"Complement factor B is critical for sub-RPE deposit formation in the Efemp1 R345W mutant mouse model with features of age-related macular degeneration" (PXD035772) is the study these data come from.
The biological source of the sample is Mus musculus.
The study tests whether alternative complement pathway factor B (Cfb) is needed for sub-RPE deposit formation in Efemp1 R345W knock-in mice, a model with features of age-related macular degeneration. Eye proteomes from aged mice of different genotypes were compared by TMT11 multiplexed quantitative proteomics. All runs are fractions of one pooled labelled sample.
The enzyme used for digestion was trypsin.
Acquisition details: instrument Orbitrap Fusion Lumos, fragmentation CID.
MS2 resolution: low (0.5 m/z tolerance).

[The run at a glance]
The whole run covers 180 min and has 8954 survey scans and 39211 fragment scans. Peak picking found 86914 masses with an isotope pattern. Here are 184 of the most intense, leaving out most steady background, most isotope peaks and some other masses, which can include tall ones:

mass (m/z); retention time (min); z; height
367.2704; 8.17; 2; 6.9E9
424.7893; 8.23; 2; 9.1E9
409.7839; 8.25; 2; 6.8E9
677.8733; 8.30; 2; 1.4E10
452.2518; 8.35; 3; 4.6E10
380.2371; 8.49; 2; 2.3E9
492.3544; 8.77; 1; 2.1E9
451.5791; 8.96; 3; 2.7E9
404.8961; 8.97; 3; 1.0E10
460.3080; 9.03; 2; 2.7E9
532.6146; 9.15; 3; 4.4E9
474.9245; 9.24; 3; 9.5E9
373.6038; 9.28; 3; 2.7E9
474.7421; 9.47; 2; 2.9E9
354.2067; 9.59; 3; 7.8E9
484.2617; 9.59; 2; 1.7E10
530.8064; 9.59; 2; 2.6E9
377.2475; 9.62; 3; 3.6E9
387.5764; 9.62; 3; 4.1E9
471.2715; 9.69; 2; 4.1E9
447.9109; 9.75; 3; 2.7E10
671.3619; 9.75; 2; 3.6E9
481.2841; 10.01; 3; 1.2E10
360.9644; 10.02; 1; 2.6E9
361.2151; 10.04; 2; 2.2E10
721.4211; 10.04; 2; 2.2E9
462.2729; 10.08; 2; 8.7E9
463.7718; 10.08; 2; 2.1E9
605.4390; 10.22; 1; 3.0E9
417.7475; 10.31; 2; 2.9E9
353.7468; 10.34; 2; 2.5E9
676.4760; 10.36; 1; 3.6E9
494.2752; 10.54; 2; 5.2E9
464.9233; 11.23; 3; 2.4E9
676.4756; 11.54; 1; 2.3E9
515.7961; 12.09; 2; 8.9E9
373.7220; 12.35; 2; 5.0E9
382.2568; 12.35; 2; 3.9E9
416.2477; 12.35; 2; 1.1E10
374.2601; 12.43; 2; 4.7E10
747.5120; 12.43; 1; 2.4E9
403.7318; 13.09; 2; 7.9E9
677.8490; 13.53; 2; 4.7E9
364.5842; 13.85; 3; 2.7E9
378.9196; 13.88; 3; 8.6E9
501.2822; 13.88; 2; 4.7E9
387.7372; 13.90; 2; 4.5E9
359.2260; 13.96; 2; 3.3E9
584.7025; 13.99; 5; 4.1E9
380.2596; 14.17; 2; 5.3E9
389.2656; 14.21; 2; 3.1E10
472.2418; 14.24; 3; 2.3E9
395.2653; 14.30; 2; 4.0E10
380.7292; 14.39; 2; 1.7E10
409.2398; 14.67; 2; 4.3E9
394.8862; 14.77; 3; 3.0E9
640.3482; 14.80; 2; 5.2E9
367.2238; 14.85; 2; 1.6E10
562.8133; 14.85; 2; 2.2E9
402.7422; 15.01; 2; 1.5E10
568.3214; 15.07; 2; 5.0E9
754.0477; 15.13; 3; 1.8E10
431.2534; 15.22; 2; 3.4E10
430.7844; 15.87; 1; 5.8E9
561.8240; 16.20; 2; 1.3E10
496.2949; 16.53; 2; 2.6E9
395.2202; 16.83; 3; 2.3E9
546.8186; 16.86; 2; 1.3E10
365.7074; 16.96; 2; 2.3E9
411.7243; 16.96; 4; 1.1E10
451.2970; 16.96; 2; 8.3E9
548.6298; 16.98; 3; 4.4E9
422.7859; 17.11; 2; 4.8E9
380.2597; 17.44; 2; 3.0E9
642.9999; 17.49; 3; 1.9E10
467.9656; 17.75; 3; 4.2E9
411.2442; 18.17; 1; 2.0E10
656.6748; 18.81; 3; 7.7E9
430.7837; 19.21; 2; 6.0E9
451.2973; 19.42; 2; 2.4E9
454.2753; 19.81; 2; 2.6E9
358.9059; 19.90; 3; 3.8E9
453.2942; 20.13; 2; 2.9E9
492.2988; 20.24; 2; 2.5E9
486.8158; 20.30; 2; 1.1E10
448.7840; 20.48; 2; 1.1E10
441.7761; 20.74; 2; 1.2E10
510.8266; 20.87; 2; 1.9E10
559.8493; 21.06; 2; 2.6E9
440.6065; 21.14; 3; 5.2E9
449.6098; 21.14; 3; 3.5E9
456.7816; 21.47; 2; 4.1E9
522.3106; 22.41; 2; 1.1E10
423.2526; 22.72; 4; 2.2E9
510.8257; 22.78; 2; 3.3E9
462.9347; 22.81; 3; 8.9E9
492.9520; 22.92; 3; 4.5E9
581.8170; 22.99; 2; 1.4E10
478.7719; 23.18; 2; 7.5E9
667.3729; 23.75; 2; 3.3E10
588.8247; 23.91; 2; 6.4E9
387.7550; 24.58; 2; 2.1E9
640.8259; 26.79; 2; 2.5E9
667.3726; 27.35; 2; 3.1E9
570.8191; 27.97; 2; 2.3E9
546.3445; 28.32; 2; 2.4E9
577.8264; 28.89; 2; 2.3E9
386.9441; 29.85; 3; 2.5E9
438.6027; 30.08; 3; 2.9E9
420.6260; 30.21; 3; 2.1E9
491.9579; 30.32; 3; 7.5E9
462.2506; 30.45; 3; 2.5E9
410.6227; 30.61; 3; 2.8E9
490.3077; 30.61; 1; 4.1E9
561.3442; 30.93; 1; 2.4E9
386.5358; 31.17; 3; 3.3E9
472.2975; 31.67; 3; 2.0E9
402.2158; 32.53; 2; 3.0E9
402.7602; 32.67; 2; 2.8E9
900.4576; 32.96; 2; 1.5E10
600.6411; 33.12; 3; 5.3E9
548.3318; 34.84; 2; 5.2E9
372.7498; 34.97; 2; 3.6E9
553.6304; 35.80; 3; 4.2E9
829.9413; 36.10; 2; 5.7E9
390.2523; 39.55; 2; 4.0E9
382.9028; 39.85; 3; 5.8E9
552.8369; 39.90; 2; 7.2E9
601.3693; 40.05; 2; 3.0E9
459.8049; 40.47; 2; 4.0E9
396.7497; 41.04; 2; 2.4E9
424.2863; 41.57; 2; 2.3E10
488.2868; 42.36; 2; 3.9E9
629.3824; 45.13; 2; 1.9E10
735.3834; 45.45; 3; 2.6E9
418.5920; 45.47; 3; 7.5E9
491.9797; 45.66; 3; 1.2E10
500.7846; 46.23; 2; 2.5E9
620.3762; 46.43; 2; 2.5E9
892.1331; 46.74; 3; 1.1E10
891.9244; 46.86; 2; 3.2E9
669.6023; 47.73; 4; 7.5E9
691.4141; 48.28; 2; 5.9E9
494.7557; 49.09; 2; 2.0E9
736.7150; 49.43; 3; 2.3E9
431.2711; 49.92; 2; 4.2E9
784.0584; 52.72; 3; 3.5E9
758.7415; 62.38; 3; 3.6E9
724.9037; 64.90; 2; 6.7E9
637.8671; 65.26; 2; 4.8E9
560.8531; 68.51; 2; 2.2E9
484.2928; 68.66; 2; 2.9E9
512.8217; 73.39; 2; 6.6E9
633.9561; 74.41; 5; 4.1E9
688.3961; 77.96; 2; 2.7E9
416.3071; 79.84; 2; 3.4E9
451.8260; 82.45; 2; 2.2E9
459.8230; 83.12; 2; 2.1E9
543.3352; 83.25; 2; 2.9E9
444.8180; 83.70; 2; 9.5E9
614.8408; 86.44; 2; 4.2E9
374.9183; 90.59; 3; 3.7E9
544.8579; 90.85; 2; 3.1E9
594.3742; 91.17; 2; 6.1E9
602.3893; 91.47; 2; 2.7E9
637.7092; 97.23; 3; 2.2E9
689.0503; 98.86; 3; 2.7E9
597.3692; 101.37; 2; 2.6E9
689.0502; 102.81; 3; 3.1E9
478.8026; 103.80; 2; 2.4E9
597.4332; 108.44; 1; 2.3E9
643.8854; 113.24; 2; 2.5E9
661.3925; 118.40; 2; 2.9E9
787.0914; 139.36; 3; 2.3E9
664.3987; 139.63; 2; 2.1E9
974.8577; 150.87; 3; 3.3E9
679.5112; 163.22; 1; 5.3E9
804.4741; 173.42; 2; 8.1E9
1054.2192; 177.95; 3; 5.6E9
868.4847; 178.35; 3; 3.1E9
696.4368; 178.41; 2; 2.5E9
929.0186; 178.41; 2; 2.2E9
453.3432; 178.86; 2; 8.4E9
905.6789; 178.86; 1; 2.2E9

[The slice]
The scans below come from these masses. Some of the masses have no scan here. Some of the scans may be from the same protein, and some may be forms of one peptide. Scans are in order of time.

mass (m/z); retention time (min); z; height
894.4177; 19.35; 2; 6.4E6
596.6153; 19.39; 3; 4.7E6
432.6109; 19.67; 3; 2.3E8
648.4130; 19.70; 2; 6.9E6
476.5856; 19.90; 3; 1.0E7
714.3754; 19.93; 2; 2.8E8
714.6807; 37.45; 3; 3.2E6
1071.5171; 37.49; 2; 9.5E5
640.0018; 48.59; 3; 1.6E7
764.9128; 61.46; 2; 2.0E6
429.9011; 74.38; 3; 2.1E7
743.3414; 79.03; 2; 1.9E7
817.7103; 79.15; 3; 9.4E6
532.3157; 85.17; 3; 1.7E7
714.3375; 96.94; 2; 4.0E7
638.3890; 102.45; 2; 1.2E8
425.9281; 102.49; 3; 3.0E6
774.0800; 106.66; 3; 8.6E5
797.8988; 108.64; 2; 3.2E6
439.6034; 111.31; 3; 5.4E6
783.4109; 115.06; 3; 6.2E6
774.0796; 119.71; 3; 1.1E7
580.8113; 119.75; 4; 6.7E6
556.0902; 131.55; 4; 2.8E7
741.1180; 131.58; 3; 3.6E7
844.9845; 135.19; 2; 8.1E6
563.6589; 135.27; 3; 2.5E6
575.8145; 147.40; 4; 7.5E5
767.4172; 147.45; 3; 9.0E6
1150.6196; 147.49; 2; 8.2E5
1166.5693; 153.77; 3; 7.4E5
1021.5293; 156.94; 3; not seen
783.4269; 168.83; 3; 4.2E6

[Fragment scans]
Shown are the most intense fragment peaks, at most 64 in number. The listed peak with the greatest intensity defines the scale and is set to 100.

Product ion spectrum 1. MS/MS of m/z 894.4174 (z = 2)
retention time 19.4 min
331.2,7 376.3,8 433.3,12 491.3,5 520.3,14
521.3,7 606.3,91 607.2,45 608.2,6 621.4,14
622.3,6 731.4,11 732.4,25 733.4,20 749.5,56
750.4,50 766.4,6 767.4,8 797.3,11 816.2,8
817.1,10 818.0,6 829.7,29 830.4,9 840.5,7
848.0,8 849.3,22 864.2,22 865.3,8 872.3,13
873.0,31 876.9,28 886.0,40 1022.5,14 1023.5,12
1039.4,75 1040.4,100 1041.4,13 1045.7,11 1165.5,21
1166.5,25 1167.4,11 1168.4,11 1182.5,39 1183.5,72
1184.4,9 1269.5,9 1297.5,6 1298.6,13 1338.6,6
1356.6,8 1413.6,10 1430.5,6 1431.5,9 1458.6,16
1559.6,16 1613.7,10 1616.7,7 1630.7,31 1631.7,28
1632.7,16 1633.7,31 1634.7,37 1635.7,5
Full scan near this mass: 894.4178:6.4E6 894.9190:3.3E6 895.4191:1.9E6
Best hit: (tmt)-TC(cam)DC(cam)GTDQTSGK(tmt) (99%)
From: Titin (Ttn, A2ASS6)
Peaks accounted for: 331.2 (b1); 376.3 (y1); 433.3 (y2); 491.3 (b2); 520.3 (y3); 606.3 (b3); 607.2 (b3+i); 621.4 (y4); 622.3 (y4+i); 731.4 (y5-18); 732.4 (y5-17); 749.5 (y5); 766.4 (b4); 1022.5 (y8); 1039.4 (b7); 1165.5 (y9-17); 1182.5 (y9); 1297.5 (y10); 1338.6 (b10-17)

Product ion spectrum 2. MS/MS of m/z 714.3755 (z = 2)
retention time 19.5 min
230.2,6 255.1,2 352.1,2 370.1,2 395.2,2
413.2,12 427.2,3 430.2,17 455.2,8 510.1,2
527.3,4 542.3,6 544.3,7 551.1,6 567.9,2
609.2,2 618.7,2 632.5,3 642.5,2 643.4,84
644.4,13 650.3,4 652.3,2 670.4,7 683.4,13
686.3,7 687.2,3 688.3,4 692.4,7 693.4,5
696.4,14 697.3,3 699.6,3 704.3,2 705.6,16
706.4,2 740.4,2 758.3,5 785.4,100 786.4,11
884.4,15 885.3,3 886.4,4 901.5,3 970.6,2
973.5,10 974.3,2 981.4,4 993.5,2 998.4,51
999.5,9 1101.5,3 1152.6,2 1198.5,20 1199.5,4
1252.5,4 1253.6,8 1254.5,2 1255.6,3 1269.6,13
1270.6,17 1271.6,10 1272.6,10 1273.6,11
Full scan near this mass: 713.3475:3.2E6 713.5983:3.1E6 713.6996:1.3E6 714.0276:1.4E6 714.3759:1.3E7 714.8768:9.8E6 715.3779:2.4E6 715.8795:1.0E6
Best hit: (tmt)-PQSQDVNPGTR (99%)
From: Titin (Ttn, A2ASS6)
Peaks accounted for: 413.2 (y4-17); 427.2 (a2); 430.2 (y4); 455.2 (b2); 527.3 (y5-17); 542.3 (b3); 544.3 (y5); 643.4 (y6); 644.4 (y6+i); 670.4 (b4); 705.6 (prec-18(2+)); 740.4 (y7-18); 758.3 (y7); 785.4 (b5); 786.4 (b5+i); 884.4 (b6); 885.3 (b6+i); 886.4 (y8); 970.6 (a7); 973.5 (y9); 974.3 (y9+i); 981.4 (b7-17); 998.4 (b7); 999.5 (b7+i); 1101.5 (y10); 1152.6 (b9); 1253.6 (b10); 1254.5 (b10+i)

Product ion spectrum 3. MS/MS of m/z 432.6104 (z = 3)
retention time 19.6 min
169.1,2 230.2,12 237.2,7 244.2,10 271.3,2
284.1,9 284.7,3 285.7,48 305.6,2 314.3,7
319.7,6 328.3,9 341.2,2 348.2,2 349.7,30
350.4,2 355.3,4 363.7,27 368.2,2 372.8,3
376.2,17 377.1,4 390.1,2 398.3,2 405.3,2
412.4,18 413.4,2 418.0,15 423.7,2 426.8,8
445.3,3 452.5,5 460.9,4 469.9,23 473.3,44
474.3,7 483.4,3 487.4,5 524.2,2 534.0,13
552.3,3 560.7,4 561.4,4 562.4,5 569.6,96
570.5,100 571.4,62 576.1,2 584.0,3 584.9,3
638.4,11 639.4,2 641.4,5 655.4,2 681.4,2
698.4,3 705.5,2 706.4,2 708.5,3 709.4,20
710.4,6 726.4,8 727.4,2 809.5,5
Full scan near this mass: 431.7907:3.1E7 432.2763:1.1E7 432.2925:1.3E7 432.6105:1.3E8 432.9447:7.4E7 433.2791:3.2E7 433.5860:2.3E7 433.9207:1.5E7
Best hit: (tmt)-TRPAAPPK(tmt) (99%)
From: Titin (Ttn, A2ASS6)
Peaks accounted for: 244.2 (b2(2+)); 285.7 (y3(2+)); 328.3 (b4(2+)); 363.7 (b5(2+)); 376.2 (y1); 377.1 (y1+i); 412.4 (b6(2+)); 426.8 (prec-18(3+)); 460.9 (b7(2+)); 473.3 (y2); 474.3 (y2+i); 483.4 (y7(2+)); 487.4 (b2); 552.3 (y3-18); 570.5 (y3); 638.4 (b4-17); 639.4 (b4-17+i); 641.4 (y4); 655.4 (b4); 708.5 (b5-18); 709.4 (b5-17); 710.4 (b5-17+i); 726.4 (b5); 727.4 (b5+i); 809.5 (y6)

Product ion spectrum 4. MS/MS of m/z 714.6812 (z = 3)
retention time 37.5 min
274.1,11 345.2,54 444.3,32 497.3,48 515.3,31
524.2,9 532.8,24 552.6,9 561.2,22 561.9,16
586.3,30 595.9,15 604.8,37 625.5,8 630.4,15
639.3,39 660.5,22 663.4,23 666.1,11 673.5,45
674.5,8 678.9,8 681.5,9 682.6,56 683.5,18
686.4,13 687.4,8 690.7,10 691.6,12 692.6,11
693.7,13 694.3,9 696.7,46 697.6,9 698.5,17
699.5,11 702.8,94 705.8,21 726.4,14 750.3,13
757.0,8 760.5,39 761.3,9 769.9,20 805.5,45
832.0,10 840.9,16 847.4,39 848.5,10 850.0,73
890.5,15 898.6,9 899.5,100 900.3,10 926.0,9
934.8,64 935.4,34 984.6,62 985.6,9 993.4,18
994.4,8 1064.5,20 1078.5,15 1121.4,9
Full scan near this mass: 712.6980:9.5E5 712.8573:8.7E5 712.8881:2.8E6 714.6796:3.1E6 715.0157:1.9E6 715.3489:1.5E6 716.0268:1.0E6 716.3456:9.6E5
Best hit: (tmt)-TC(cam)TASNEAGSSSSSAAVAVR (99%)
From: Titin (Ttn, A2ASS6)
Peaks accounted for: 274.1 (y2); 345.2 (y3); 444.3 (y4); 497.3 (y5-18); 515.3 (y5); 586.3 (y6); 595.9 (b10-18(2+)); 604.8 (b10(2+)); 639.3 (b11-18(2+) or y14(2+)); 663.4 (b4); 673.5 (y7); 674.5 (y7+i); 696.7 (y15(2+)); 726.4 (b13-18(2+)); 750.3 (b5); 760.5 (y8); 761.3 (y8+i); 769.9 (b14-18(2+)); 805.5 (b15-18(2+)); 840.9 (b16-18(2+)); 847.4 (y9); 848.5 (y9+i); 850.0 (b16(2+)); 890.5 (b17-18(2+)); 899.5 (b17(2+)); 926.0 (b18-18(2+)); 934.8 (b18(2+)); 984.6 (b19(2+)); 993.4 (b7); 994.4 (b7+i); 1064.5 (b8); 1078.5 (y12); 1121.4 (b9)

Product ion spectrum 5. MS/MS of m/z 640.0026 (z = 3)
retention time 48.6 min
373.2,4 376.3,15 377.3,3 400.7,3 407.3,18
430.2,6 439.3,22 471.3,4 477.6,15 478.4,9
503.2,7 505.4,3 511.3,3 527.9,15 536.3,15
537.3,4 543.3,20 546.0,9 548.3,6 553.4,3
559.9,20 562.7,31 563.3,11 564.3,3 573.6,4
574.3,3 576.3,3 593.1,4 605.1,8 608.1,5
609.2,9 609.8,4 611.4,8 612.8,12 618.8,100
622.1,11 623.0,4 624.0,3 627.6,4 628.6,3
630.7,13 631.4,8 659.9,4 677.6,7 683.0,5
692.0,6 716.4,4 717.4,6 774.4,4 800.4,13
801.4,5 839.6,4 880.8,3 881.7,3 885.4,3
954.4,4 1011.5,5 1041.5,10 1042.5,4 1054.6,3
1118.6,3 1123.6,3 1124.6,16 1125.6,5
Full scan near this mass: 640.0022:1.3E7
Best hit: (tmt)-RASM(ox)ADAGLYTC(cam)K(tmt) (90%)
From: Titin (Ttn, A2ASS6)
Peaks accounted for: 376.3 (y1); 377.3 (y1+i); 439.3 (b6(2+) or b2-18); 536.3 (y2); 537.3 (y2+i); 559.9 (b9(2+)); 692.0 (b11(2+)); 800.4 (y4); 801.4 (y4+i); 1041.5 (y7); 1042.5 (y7+i); 1118.6 (b9)

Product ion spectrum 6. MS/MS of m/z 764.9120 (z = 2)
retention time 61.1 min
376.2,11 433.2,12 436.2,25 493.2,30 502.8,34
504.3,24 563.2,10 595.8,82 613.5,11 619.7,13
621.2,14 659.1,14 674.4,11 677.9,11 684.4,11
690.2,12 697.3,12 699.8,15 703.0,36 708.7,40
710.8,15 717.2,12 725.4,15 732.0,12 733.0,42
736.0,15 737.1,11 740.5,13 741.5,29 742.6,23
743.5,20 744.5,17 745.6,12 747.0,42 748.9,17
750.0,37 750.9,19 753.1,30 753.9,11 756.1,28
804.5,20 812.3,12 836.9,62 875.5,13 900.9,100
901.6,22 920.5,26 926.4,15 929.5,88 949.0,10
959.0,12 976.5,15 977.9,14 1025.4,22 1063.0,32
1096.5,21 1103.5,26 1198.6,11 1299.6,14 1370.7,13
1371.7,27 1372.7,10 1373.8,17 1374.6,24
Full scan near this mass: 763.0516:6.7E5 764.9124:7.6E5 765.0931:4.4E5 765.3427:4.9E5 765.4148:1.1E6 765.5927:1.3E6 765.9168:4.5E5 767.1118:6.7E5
Best hit: (tmt)-TC(cam)YASNVAGK(tmt) (90%)
From: Titin (Ttn, A2ASS6)
Peaks accounted for: 376.2 (y1); 433.2 (y2); 504.3 (y3); 697.3 (a4); 725.4 (b4); 756.1 (prec-18(2+)); 804.5 (y6); 812.3 (b5); 875.5 (y7); 926.4 (b6); 1025.4 (b7); 1096.5 (b8); 1198.6 (y9)

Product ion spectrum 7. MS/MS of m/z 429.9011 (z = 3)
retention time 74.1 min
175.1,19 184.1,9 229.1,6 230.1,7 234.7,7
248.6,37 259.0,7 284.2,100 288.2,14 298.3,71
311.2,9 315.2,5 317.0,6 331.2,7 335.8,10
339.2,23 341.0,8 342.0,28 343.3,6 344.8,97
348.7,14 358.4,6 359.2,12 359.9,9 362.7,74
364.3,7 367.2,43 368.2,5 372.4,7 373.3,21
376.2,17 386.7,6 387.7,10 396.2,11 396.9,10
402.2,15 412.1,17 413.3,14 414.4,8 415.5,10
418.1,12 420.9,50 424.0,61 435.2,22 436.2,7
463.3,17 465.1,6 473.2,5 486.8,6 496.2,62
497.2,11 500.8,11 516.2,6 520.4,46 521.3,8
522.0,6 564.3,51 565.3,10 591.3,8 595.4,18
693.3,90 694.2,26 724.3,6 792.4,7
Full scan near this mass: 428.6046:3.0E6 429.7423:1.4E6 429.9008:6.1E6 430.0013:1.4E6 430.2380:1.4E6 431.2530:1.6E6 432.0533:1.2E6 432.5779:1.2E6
Best hit: (tmt)-HEVEEFIR (99%)
From: Titin (Ttn, A2ASS6)
Peaks accounted for: 175.1 (y1); 184.1 (b1(2+)); 248.6 (b2(2+)); 288.2 (y2); 298.3 (b3(2+)); 339.2 (a1); 362.7 (b4(2+)); 367.2 (b1); 368.2 (b1+i); 396.9 (y6(2+)); 424.0 (prec-18(3+)); 435.2 (y3); 436.2 (y3+i); 496.2 (b2); 497.2 (b2+i); 500.8 (b6(2+)); 564.3 (y4); 565.3 (y4+i); 595.4 (b3); 693.3 (y5); 694.2 (y5+i); 724.3 (b4); 792.4 (y6)

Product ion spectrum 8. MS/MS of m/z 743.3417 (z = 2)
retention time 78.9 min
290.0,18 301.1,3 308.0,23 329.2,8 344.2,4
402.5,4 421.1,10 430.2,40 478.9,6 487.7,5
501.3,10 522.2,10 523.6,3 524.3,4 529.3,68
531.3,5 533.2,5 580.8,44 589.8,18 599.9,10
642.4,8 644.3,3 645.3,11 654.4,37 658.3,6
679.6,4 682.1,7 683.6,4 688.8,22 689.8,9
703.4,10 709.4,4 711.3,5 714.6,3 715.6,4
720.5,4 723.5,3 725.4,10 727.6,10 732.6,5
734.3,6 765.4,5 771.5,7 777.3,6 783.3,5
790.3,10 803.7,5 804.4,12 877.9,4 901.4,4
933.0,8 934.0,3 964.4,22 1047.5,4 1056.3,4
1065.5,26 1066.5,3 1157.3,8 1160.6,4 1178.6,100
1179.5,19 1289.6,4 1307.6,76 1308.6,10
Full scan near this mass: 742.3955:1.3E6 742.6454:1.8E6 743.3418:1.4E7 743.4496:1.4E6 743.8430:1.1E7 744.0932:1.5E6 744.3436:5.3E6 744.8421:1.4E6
Best hit: (tmt)-VTTGDTC(cam)TLEC(cam) (99%)
From: Titin (Ttn, A2ASS6)
Peaks accounted for: 290.0 (y2-18); 301.1 (a1); 308.0 (y2); 329.2 (b1); 421.1 (y3); 430.2 (b2); 522.2 (y4); 531.3 (b3); 682.1 (y5); 703.4 (b5); 734.3 (prec-18(2+)); 765.4 (y6-18); 783.3 (y6); 804.4 (b6); 964.4 (b7); 1047.5 (b8-18); 1056.3 (y9); 1065.5 (b8); 1066.5 (b8+i); 1157.3 (y10); 1160.6 (b9-18); 1178.6 (b9); 1179.5 (b9+i); 1289.6 (b10-18); 1307.6 (b10); 1308.6 (b10+i)

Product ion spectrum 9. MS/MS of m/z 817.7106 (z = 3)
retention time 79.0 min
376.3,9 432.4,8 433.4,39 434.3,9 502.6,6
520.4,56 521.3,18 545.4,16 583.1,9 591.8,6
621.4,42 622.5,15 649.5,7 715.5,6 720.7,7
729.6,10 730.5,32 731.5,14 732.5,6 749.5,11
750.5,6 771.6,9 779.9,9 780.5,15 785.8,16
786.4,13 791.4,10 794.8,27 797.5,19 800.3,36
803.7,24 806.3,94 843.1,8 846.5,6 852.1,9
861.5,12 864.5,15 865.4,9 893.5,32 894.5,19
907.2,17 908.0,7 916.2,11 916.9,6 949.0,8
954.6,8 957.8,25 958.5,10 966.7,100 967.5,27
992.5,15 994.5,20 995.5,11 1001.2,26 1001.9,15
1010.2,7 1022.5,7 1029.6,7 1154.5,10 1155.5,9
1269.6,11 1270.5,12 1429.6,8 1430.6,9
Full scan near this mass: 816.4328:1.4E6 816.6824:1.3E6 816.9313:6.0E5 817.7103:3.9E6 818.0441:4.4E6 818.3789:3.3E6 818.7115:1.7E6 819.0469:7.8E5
Relative to scan 1, this peptide measures about 663.29 Da heavier. Recurring here: that scan's y1, y2, y3, y4, y5 and y8. Moved by the same mass: that scan's b1 to 994.5 (b7 here), b2 to 1154.5 (b8 here), b3 to 1269.6 (b9 here), b4 to 1429.6 (b10 here).
Best hit: (tmt)-SDIGQYTC(cam)DC(cam)GTDQTSGK(tmt) (99%)
From: Titin (Ttn, A2ASS6)
Peaks accounted for: 376.3 (y1); 432.4 (b2); 433.4 (y2); 434.3 (y2+i); 520.4 (y3); 521.3 (y3+i); 545.4 (b3); 591.8 (y9(2+)); 621.4 (y4); 622.5 (y4+i); 649.5 (y10(2+)); 715.5 (b10(2+)); 729.6 (y11(2+)); 730.5 (b5); 749.5 (y5); 750.5 (y5+i); 779.9 (y12(2+)); 843.1 (b13-18(2+)); 846.5 (y6-18); 852.1 (b13(2+)); 861.5 (y13(2+)); 864.5 (y6); 865.4 (y6+i); 893.5 (b6); 894.5 (b6+i); 916.2 (b14(2+)); 966.7 (b15(2+)); 994.5 (b7); 995.5 (b7+i); 1001.2 (b16-18(2+)); 1010.2 (b16(2+)); 1022.5 (y8); 1029.6 (b17-18(2+)); 1154.5 (b8); 1269.6 (b9); 1429.6 (b10)

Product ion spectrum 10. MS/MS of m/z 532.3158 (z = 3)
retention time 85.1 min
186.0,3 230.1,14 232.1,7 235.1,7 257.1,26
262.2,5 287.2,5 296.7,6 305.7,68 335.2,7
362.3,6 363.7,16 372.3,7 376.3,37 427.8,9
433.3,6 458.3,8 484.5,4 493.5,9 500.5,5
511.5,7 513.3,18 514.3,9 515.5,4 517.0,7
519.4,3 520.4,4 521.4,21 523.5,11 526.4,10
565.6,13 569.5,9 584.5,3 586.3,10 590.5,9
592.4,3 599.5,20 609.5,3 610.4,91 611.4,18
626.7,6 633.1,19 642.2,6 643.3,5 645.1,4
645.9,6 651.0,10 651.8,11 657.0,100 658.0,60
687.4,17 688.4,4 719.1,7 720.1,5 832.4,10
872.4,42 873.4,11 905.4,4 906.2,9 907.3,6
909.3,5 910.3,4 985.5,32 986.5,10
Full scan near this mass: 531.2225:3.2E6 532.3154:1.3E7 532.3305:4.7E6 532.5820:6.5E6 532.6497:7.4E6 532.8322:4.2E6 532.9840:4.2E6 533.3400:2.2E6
Best hit: (tmt)-IDGATGQLPHK(tmt) (99%)
From: Titin (Ttn, A2ASS6)
Peaks accounted for: 257.1 (y2(2+)); 305.7 (y3(2+)); 335.2 (b5-18(2+)); 362.3 (y4(2+)); 363.7 (b6-18(2+)); 376.3 (y1); 427.8 (b7-18(2+)); 458.3 (b2); 493.5 (b8(2+)); 513.3 (y2); 526.4 (prec-18(3+)); 569.5 (y9(2+)); 586.3 (b4); 592.4 (y3-18); 610.4 (y3); 611.4 (y3+i); 687.4 (b5); 688.4 (b5+i); 872.4 (b7); 873.4 (b7+i); 985.5 (b8); 986.5 (b8+i)

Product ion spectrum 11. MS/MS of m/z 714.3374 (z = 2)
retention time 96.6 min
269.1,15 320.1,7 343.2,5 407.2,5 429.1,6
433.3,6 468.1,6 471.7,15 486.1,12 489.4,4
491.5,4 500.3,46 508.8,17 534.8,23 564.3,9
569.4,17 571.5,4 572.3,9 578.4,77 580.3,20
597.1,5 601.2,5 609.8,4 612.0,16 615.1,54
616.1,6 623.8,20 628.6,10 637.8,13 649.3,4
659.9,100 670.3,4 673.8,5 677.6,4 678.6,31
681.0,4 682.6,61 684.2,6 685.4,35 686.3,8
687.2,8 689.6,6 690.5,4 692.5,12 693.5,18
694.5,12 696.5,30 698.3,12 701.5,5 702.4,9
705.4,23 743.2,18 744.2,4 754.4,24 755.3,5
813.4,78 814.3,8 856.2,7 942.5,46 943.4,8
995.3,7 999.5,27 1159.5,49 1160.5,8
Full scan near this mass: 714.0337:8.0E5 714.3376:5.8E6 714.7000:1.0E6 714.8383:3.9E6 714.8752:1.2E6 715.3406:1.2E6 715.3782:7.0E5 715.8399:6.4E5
Best hit: (tmt)-VDQLQEGC(cam)SY (99%)
From: Titin (Ttn, A2ASS6)
Peaks accounted for: 269.1 (y2); 429.1 (y3); 468.1 (y4-18); 486.1 (y4); 572.3 (b3); 597.1 (y5-18); 615.1 (y5); 616.1 (y5+i); 685.4 (b4); 686.3 (b4+i); 705.4 (prec-18(2+)); 743.2 (y6); 744.2 (y6+i); 813.4 (b5); 814.3 (b5+i); 942.5 (b6); 943.4 (b6+i); 999.5 (b7); 1159.5 (b8); 1160.5 (b8+i)

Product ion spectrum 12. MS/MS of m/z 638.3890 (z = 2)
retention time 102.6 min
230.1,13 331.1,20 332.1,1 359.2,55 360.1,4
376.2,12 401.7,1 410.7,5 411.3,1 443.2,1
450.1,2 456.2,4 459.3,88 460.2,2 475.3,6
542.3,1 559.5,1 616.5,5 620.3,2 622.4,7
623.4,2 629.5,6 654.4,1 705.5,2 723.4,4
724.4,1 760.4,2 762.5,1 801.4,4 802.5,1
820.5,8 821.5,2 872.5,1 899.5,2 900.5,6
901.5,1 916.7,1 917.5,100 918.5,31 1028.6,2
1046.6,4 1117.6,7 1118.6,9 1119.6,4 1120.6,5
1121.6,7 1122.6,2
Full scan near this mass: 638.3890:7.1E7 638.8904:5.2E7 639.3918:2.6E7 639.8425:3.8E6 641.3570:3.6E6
Best hit: (tmt)-EPPTFVK(tmt) (99%)
From: Titin (Ttn, A2ASS6)
Peaks accounted for: 331.1 (a1); 359.2 (b1); 360.1 (b1+i); 376.2 (y1); 410.7 (y5(2+)); 456.2 (b2); 459.3 (y6(2+)); 475.3 (y2); 622.4 (y3); 623.4 (y3+i); 629.5 (prec-18(2+)); 723.4 (y4); 724.4 (y4+i); 801.4 (b5); 820.5 (y5); 821.5 (y5+i); 900.5 (b6); 901.5 (b6+i); 917.5 (y6); 918.5 (y6+i)

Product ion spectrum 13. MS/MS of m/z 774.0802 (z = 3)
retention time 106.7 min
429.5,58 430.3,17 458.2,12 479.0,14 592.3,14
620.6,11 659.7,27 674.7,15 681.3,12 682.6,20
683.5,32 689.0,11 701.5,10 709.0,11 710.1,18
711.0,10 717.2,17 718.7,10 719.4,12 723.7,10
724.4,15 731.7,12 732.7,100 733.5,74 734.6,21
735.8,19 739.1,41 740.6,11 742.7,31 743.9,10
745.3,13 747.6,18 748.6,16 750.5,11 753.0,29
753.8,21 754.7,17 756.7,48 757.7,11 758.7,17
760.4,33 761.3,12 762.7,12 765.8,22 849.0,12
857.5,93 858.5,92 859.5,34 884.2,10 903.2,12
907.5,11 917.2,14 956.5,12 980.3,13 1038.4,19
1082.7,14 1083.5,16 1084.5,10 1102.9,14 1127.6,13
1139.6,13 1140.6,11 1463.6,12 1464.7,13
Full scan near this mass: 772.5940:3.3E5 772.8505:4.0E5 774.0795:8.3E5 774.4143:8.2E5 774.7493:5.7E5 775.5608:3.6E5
Best hit: (tmt)-TQTTTM(ox)ATGPEVPPPW(kyn)K(tmt) (35%)
From: Titin (Ttn, A2ASS6), if the peptide is right
Peaks accounted for: 429.5 (y5(2+)); 479.0 (y6(2+)); 592.3 (y8(2+)); 620.6 (y9(2+)); 732.7 (b12(2+)); 745.3 (b5-17); 760.4 (y4); 761.3 (y4+i); 857.5 (y5); 956.5 (y6); 980.3 (b7); 1463.6 (b12); 1464.7 (b12+i)

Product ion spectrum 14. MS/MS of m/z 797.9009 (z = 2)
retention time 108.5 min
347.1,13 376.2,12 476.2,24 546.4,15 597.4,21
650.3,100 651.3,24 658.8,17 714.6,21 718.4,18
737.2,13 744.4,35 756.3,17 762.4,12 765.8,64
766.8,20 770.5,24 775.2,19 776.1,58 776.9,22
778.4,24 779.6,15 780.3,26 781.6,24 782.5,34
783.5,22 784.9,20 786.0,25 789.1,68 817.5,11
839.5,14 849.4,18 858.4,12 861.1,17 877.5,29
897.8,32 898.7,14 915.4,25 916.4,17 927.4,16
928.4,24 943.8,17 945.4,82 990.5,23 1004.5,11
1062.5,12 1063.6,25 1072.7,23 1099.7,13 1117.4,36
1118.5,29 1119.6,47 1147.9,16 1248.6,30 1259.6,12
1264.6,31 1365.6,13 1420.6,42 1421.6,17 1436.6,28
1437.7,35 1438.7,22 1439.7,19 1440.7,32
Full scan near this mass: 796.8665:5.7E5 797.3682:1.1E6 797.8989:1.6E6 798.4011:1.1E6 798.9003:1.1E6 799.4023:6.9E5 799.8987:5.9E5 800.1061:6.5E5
Best hit: (tmt)-TFGDQVLEEGDR (99%)
From: Titin (Ttn, A2ASS6)
Peaks accounted for: 347.1 (y3); 476.2 (y4); 650.3 (b4); 651.3 (b4+i); 718.4 (y6); 778.4 (b5); 789.1 (prec-18(2+)); 817.5 (y7); 849.4 (a6); 877.5 (b6); 927.4 (y8-18); 928.4 (y8-17); 945.4 (y8); 990.5 (b7); 1117.4 (y10); 1118.5 (y10+i); 1119.6 (b8); 1248.6 (b9); 1264.6 (y11); 1420.6 (b11); 1421.6 (b11+i)

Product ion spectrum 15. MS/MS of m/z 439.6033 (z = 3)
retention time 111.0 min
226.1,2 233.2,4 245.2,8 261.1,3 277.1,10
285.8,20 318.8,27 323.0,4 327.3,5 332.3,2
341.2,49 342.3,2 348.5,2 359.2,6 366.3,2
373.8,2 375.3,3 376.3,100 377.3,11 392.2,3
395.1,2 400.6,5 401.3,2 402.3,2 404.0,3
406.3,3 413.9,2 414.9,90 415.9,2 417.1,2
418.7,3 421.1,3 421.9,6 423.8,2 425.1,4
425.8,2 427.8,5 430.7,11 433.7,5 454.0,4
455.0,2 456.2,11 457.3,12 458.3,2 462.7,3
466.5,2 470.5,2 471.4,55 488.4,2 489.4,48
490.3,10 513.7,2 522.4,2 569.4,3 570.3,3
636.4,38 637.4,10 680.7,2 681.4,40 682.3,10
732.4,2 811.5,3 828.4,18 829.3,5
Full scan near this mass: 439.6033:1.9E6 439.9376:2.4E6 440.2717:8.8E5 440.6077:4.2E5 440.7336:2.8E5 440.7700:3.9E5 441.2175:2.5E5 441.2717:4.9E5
Best hit: (tmt)-EPPQFIK(tmt) (99%)
From: Titin (Ttn, A2ASS6)
Peaks accounted for: 245.2 (y2(2+)); 277.1 (b3(2+)); 318.8 (y3(2+)); 341.2 (b4(2+)); 376.3 (y1); 377.3 (y1+i); 414.9 (b5(2+)); 456.2 (b2); 471.4 (b6(2+)); 489.4 (y2); 490.3 (y2+i); 636.4 (y3); 637.4 (y3+i); 681.4 (b4); 682.3 (b4+i); 828.4 (b5); 829.3 (b5+i)

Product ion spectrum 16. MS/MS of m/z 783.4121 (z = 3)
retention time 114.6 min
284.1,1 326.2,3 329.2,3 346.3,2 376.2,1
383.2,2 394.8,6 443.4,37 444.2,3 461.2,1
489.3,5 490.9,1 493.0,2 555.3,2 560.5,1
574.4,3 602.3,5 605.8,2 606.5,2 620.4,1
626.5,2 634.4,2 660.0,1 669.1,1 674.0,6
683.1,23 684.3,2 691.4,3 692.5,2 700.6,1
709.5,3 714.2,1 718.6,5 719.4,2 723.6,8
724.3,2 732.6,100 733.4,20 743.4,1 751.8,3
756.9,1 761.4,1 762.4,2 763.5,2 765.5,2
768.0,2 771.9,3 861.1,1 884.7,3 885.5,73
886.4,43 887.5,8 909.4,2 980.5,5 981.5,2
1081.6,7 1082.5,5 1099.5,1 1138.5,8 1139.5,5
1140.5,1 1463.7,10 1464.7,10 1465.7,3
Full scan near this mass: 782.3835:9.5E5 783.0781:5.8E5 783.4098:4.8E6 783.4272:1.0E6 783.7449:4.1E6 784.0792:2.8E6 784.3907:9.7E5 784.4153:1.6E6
Best hit: (tmt)-TQTTTM(ox)ATGPEVPPPW(diox)K(tmt) (90%)
From: Titin (Ttn, A2ASS6)
Peaks accounted for: 394.8 (y4(2+)); 443.4 (y5(2+)); 605.8 (y8(2+)); 674.0 (b11-18(2+)); 683.1 (b11(2+)); 691.4 (y3); 723.6 (b12-18(2+)); 732.6 (b12(2+)); 762.4 (b5); 771.9 (b13-18(2+)); 885.5 (y5); 886.4 (y5+i); 909.4 (b6); 980.5 (b7); 981.5 (b7+i); 1081.6 (b8); 1082.5 (b8+i); 1138.5 (b9); 1139.5 (b9+i); 1463.7 (b12); 1464.7 (b12+i)

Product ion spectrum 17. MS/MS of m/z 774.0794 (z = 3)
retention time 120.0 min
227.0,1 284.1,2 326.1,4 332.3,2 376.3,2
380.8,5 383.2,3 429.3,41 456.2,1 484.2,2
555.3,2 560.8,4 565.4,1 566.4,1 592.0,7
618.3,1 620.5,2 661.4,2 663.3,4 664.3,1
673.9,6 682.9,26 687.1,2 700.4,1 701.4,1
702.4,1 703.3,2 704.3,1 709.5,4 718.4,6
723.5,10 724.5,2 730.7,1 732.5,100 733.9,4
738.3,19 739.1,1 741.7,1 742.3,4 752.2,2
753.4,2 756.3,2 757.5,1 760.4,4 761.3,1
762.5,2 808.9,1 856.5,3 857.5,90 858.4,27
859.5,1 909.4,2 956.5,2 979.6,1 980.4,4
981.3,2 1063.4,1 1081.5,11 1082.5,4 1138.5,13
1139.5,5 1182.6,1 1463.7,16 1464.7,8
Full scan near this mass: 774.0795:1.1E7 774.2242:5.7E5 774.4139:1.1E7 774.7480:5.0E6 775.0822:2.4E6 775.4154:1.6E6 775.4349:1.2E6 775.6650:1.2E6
Against scan 16, this peptide measures about 28.00 Da lighter. Recurring here: that scan's b5, b6, b7, b8, b9, b11(2+), b12 and b12(2+). Moved by the same mass, divided by the ion's charge: that scan's y3 to 663.3, y4(2+) to 380.8, y5 to 857.5, y5(2+) to 429.3, y8(2+) to 592.0.
Best hit: (tmt)-TQTTTM(ox)ATGPEVPPPW(kyn)K(tmt) (90%)
From: Titin (Ttn, A2ASS6)
Peaks accounted for: 380.8 (y4(2+)); 429.3 (y5(2+)); 560.8 (b9-18(2+)); 592.0 (y8(2+)); 663.3 (y3); 664.3 (y3+i); 673.9 (b11-18(2+)); 682.9 (b11(2+)); 723.5 (b12-18(2+)); 732.5 (b12(2+)); 742.3 (y4-18); 760.4 (y4); 761.3 (y4+i); 762.5 (b5); 857.5 (y5); 858.4 (y5+i); 909.4 (b6); 980.4 (b7); 981.3 (b7+i); 1081.5 (b8); 1082.5 (b8+i); 1138.5 (b9); 1139.5 (b9+i); 1182.6 (y8); 1463.7 (b12); 1464.7 (b12+i)

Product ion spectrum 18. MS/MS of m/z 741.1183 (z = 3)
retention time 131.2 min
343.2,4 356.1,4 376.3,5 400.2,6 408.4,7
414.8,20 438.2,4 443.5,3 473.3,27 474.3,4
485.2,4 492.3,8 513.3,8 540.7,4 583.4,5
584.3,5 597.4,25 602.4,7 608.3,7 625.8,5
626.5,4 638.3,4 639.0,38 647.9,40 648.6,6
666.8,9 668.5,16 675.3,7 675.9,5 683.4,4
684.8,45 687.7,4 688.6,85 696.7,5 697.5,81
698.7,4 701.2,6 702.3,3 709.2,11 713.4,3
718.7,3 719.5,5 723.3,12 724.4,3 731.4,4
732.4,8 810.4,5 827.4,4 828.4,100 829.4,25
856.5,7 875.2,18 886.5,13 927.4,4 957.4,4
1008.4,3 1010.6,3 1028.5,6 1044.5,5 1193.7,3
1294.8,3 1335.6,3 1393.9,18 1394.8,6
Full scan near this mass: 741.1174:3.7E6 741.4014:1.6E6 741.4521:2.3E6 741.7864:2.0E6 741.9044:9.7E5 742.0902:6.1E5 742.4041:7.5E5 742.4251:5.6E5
Best hit: (tmt)-K(tmt)VEAPPITVPEEPK(tmt) (99%)
From: Titin (Ttn, A2ASS6)
Peaks accounted for: 376.3 (y1); 408.4 (b3(2+)); 414.8 (y5(2+)); 473.3 (y2); 474.3 (y2+i); 492.3 (b5(2+)); 584.3 (y3-18); 597.4 (b7(2+)); 602.4 (y3); 639.0 (b8-18(2+)); 647.9 (b8(2+)); 668.5 (y10(2+) or b2-18); 688.6 (b9-18(2+)); 697.5 (b9(2+)); 713.4 (y4-18); 731.4 (y4); 828.4 (y5); 829.4 (y5+i); 875.2 (b12(2+)); 886.5 (b4); 927.4 (y6); 1010.6 (y7-18); 1028.5 (y7); 1193.7 (b7); 1294.8 (b8); 1393.9 (b9); 1394.8 (b9+i)

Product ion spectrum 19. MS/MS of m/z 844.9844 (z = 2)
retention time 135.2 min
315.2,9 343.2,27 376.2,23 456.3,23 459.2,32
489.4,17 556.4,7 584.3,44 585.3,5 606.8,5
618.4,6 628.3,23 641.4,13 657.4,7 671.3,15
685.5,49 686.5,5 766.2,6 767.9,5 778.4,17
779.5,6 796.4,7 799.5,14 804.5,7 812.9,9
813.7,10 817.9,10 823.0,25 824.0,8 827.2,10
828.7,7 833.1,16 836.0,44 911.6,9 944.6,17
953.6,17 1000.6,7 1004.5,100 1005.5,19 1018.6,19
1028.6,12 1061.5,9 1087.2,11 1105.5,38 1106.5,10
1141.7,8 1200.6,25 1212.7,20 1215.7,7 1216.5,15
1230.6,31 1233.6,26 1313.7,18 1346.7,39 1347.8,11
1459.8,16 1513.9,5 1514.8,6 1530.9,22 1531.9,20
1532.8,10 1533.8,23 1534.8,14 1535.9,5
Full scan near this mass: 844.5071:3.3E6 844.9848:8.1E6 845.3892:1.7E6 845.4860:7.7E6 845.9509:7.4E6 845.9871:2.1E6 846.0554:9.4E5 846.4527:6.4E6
Best hit: (tmt)-LLQTPEC(cam)EIK(tmt) (99%)
From: Titin (Ttn, A2ASS6)
Peaks accounted for: 315.2 (a1); 343.2 (b1); 376.2 (y1); 456.3 (b2); 489.4 (y2); 556.4 (a3); 584.3 (b3); 585.3 (b3+i); 618.4 (y3); 657.4 (a4); 685.5 (b4); 686.5 (b4+i); 778.4 (y4); 779.5 (y4+i); 836.0 (prec-18(2+)); 911.6 (b6); 1004.5 (y6); 1005.5 (y6+i); 1105.5 (y7); 1106.5 (y7+i); 1200.6 (b8); 1215.7 (y8-18); 1216.5 (y8-17); 1233.6 (y8); 1313.7 (b9); 1346.7 (y9); 1347.8 (y9+i)

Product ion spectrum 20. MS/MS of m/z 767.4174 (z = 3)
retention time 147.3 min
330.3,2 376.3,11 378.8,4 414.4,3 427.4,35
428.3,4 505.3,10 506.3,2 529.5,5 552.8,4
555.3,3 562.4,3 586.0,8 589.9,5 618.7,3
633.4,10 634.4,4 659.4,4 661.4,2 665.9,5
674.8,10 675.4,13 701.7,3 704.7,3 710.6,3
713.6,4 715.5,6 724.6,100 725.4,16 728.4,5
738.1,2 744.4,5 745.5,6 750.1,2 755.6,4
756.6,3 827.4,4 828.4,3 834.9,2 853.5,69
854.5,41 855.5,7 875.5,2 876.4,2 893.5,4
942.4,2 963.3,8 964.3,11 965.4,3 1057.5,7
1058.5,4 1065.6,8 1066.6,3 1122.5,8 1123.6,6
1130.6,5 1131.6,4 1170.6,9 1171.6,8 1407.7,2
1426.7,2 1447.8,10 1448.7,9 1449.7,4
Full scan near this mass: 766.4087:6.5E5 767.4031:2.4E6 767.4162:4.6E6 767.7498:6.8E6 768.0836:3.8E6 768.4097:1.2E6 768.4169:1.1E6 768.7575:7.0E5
Best hit: (tmt)-TQTTTMATGPEVPPPWK(tmt) (99%)
From: Titin (Ttn, A2ASS6)
Peaks accounted for: 330.3 (y3(2+)); 376.3 (y1); 378.8 (y4(2+)); 427.4 (y5(2+)); 552.8 (b9-18(2+)); 562.4 (y2); 589.9 (y8(2+)); 633.4 (a4); 659.4 (y3); 661.4 (b4); 665.9 (b11-18(2+)); 674.8 (b11(2+)); 724.6 (b12(2+)); 744.4 (b5-18); 853.5 (y5); 854.5 (y5+i); 875.5 (b6-18); 893.5 (b6); 963.3 (b16(2+)); 1065.6 (b8); 1066.6 (b8+i); 1122.5 (b9); 1123.6 (b9+i); 1407.7 (y11); 1447.8 (b12); 1448.7 (b12+i)

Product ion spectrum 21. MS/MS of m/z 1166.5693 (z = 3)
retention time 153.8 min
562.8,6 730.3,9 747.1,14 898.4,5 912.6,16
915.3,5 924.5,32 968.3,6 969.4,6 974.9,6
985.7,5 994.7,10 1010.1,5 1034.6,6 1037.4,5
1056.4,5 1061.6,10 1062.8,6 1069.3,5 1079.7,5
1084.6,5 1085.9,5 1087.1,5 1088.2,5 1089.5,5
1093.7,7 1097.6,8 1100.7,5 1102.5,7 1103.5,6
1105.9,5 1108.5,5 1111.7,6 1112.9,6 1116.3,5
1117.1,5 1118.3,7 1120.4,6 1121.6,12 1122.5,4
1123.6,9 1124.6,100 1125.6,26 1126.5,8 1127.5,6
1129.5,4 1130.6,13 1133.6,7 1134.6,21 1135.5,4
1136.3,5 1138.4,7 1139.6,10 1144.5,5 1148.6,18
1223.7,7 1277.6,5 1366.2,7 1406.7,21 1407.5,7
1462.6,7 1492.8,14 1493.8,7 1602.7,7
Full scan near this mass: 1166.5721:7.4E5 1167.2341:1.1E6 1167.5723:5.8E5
Best hit: (tmt)-C(cam)GPGEPAYTDEPVNMSAPATVPDPPENVK(tmt) (90%)
From: Titin (Ttn, A2ASS6)
Peaks accounted for: 730.3 (b5); 747.1 (y12(2+)); 898.4 (b7); 912.6 (y6); 924.5 (b15(2+)); 994.7 (b17-18(2+)); 1061.6 (b8); 1124.6 (y8); 1125.6 (y8+i); 1134.6 (a9); 1144.5 (b9-18); 1223.7 (y9); 1277.6 (b10); 1406.7 (b11); 1407.5 (b11+i); 1492.8 (y12); 1493.8 (y12+i); 1602.7 (b13)

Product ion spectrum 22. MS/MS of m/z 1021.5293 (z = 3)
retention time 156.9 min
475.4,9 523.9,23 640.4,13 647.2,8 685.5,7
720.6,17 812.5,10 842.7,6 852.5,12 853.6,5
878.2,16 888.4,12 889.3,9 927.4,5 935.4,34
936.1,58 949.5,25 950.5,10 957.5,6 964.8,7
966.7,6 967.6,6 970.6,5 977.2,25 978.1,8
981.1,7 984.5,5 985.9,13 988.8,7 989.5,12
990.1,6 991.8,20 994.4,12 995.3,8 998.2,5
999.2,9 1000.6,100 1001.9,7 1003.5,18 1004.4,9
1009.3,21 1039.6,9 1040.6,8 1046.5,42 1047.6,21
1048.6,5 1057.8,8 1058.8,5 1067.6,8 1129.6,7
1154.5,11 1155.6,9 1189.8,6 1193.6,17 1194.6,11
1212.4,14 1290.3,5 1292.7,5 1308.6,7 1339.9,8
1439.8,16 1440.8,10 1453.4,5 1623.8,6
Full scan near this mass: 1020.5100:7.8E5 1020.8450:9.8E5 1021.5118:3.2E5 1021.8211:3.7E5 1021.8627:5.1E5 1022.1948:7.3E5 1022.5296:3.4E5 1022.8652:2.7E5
Best hit: (tmt)-VRAEPTPSPQFPFADM(ox)PPPDTYK(tmt) (99%)
From: Titin (Ttn, A2ASS6)
Peaks accounted for: 475.4 (y6(2+)); 523.9 (y7(2+)); 640.4 (y3); 685.5 (b4); 720.6 (b11(2+)); 812.5 (y12(2+)); 842.7 (b13(2+)); 852.5 (y5); 853.6 (y5+i); 878.2 (b14(2+)); 935.4 (b15(2+)); 949.5 (y6); 950.5 (y6+i); 989.5 (y15-18(2+)); 1009.3 (b16(2+)); 1039.6 (a8); 1046.5 (y7); 1047.6 (y7+i); 1057.8 (b17(2+)); 1067.6 (b8); 1154.5 (b19(2+)); 1189.8 (y19(2+)); 1193.6 (y8); 1194.6 (y8+i); 1212.4 (b20(2+)); 1292.7 (b10); 1308.6 (y9); 1439.8 (b11); 1440.8 (b11+i); 1623.8 (y12)

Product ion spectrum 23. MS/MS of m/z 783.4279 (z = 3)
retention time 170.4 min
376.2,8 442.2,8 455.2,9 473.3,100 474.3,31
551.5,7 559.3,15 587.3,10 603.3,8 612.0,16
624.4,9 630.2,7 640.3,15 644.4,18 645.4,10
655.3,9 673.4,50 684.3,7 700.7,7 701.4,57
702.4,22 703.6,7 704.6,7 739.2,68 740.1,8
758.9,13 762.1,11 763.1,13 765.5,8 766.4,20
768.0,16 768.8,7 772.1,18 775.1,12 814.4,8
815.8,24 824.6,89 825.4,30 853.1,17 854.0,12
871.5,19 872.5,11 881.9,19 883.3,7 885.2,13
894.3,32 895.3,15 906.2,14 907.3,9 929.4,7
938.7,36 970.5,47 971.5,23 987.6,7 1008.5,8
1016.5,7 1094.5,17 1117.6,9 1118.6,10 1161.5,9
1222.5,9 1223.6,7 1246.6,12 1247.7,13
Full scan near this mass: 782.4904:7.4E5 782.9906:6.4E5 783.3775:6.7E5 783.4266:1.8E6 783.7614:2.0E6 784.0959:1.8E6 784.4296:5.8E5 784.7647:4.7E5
Best hit: (tmt)-LVEGGSVVFEC(cam)QIGGNPK(tmt) (99%)
From: Titin (Ttn, A2ASS6)
Peaks accounted for: 376.2 (y1); 442.2 (b2); 473.3 (y2); 474.3 (y2+i); 559.3 (b9(2+)); 587.3 (y3); 644.4 (y4); 645.4 (y4+i); 684.3 (y5-17); 701.4 (y5); 702.4 (y5+i); 739.2 (y11(2+)); 758.9 (b12-18(2+)); 768.0 (b12(2+)); 814.4 (y6); 824.6 (b13(2+)); 853.1 (b14(2+)); 871.5 (b7); 872.5 (b7+i); 881.9 (b15(2+)); 929.4 (b16-18(2+)); 938.7 (b16(2+)); 970.5 (b8); 971.5 (b8+i); 1117.6 (b9); 1246.6 (b10)

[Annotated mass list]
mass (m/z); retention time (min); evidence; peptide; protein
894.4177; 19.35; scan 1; (tmt)-TC(cam)DC(cam)GTDQTSGK(tmt); Ttn
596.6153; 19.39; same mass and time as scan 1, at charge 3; (tmt)-TC(cam)DC(cam)GTDQTSGK(tmt); Ttn
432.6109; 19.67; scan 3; (tmt)-TRPAAPPK(tmt); Ttn
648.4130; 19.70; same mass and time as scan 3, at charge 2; (tmt)-TRPAAPPK(tmt); Ttn
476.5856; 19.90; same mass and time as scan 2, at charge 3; (tmt)-PQSQDVNPGTR; Ttn
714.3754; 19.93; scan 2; (tmt)-PQSQDVNPGTR; Ttn
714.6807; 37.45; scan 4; (tmt)-TC(cam)TASNEAGSSSSSAAVAVR; Ttn
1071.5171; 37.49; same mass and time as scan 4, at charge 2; (tmt)-TC(cam)TASNEAGSSSSSAAVAVR; Ttn
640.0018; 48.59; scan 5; (tmt)-RASM(ox)ADAGLYTC(cam)K(tmt); Ttn
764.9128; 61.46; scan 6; (tmt)-TC(cam)YASNVAGK(tmt); Ttn
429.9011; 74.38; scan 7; (tmt)-HEVEEFIR; Ttn
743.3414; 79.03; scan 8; (tmt)-VTTGDTC(cam)TLEC(cam); Ttn
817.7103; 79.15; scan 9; (tmt)-SDIGQYTC(cam)DC(cam)GTDQTSGK(tmt); Ttn
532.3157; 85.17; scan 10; (tmt)-IDGATGQLPHK(tmt); Ttn
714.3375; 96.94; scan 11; (tmt)-VDQLQEGC(cam)SY; Ttn
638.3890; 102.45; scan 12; (tmt)-EPPTFVK(tmt); Ttn
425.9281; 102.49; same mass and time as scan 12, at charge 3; (tmt)-EPPTFVK(tmt); Ttn
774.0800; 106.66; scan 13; (tmt)-TQTTTM(ox)ATGPEVPPPW(kyn)K(tmt) (only a guess); Ttn, if the peptide is right
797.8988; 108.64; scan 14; (tmt)-TFGDQVLEEGDR; Ttn
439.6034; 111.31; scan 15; (tmt)-EPPQFIK(tmt); Ttn
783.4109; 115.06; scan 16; (tmt)-TQTTTM(ox)ATGPEVPPPW(diox)K(tmt); Ttn
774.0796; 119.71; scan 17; (tmt)-TQTTTM(ox)ATGPEVPPPW(kyn)K(tmt); Ttn
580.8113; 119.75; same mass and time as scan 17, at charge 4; (tmt)-TQTTTM(ox)ATGPEVPPPW(kyn)K(tmt); Ttn
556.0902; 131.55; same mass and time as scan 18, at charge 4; (tmt)-K(tmt)VEAPPITVPEEPK(tmt); Ttn
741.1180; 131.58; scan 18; (tmt)-K(tmt)VEAPPITVPEEPK(tmt); Ttn
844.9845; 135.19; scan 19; (tmt)-LLQTPEC(cam)EIK(tmt); Ttn
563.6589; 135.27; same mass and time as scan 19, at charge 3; (tmt)-LLQTPEC(cam)EIK(tmt); Ttn
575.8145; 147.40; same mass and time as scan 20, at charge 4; (tmt)-TQTTTMATGPEVPPPWK(tmt); Ttn
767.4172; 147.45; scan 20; (tmt)-TQTTTMATGPEVPPPWK(tmt); Ttn
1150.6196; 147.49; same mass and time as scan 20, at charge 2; (tmt)-TQTTTMATGPEVPPPWK(tmt); Ttn
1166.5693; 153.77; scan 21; (tmt)-C(cam)GPGEPAYTDEPVNMSAPATVPDPPENVK(tmt); Ttn
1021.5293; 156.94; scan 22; (tmt)-VRAEPTPSPQFPFADM(ox)PPPDTYK(tmt); Ttn
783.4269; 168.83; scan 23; (tmt)-LVEGGSVVFEC(cam)QIGGNPK(tmt); Ttn

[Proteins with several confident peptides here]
- Scans 1, 2, 3, 4, 5, 6, 7, 8, 9, 10, 11, 12, 14, 15, 16, 17, 18, 19, 20, 21, 22 and 23: 20 peptides of Titin (Ttn, A2ASS6). These scans cover residues 241-251, 329-345, 872-894, 1095-1112, 4603-4622, 4810-4816, 5662-5672, 5747-5753, 8171-8180, 8485-8495, 9199-9211, 11330-11337, 12093-12100, 12151-12164, 13871-13888, 13935-13944, 15218-15229, 15356-15384 and 23801-23810 of its 35213 residues. Scan 13 may belong here too.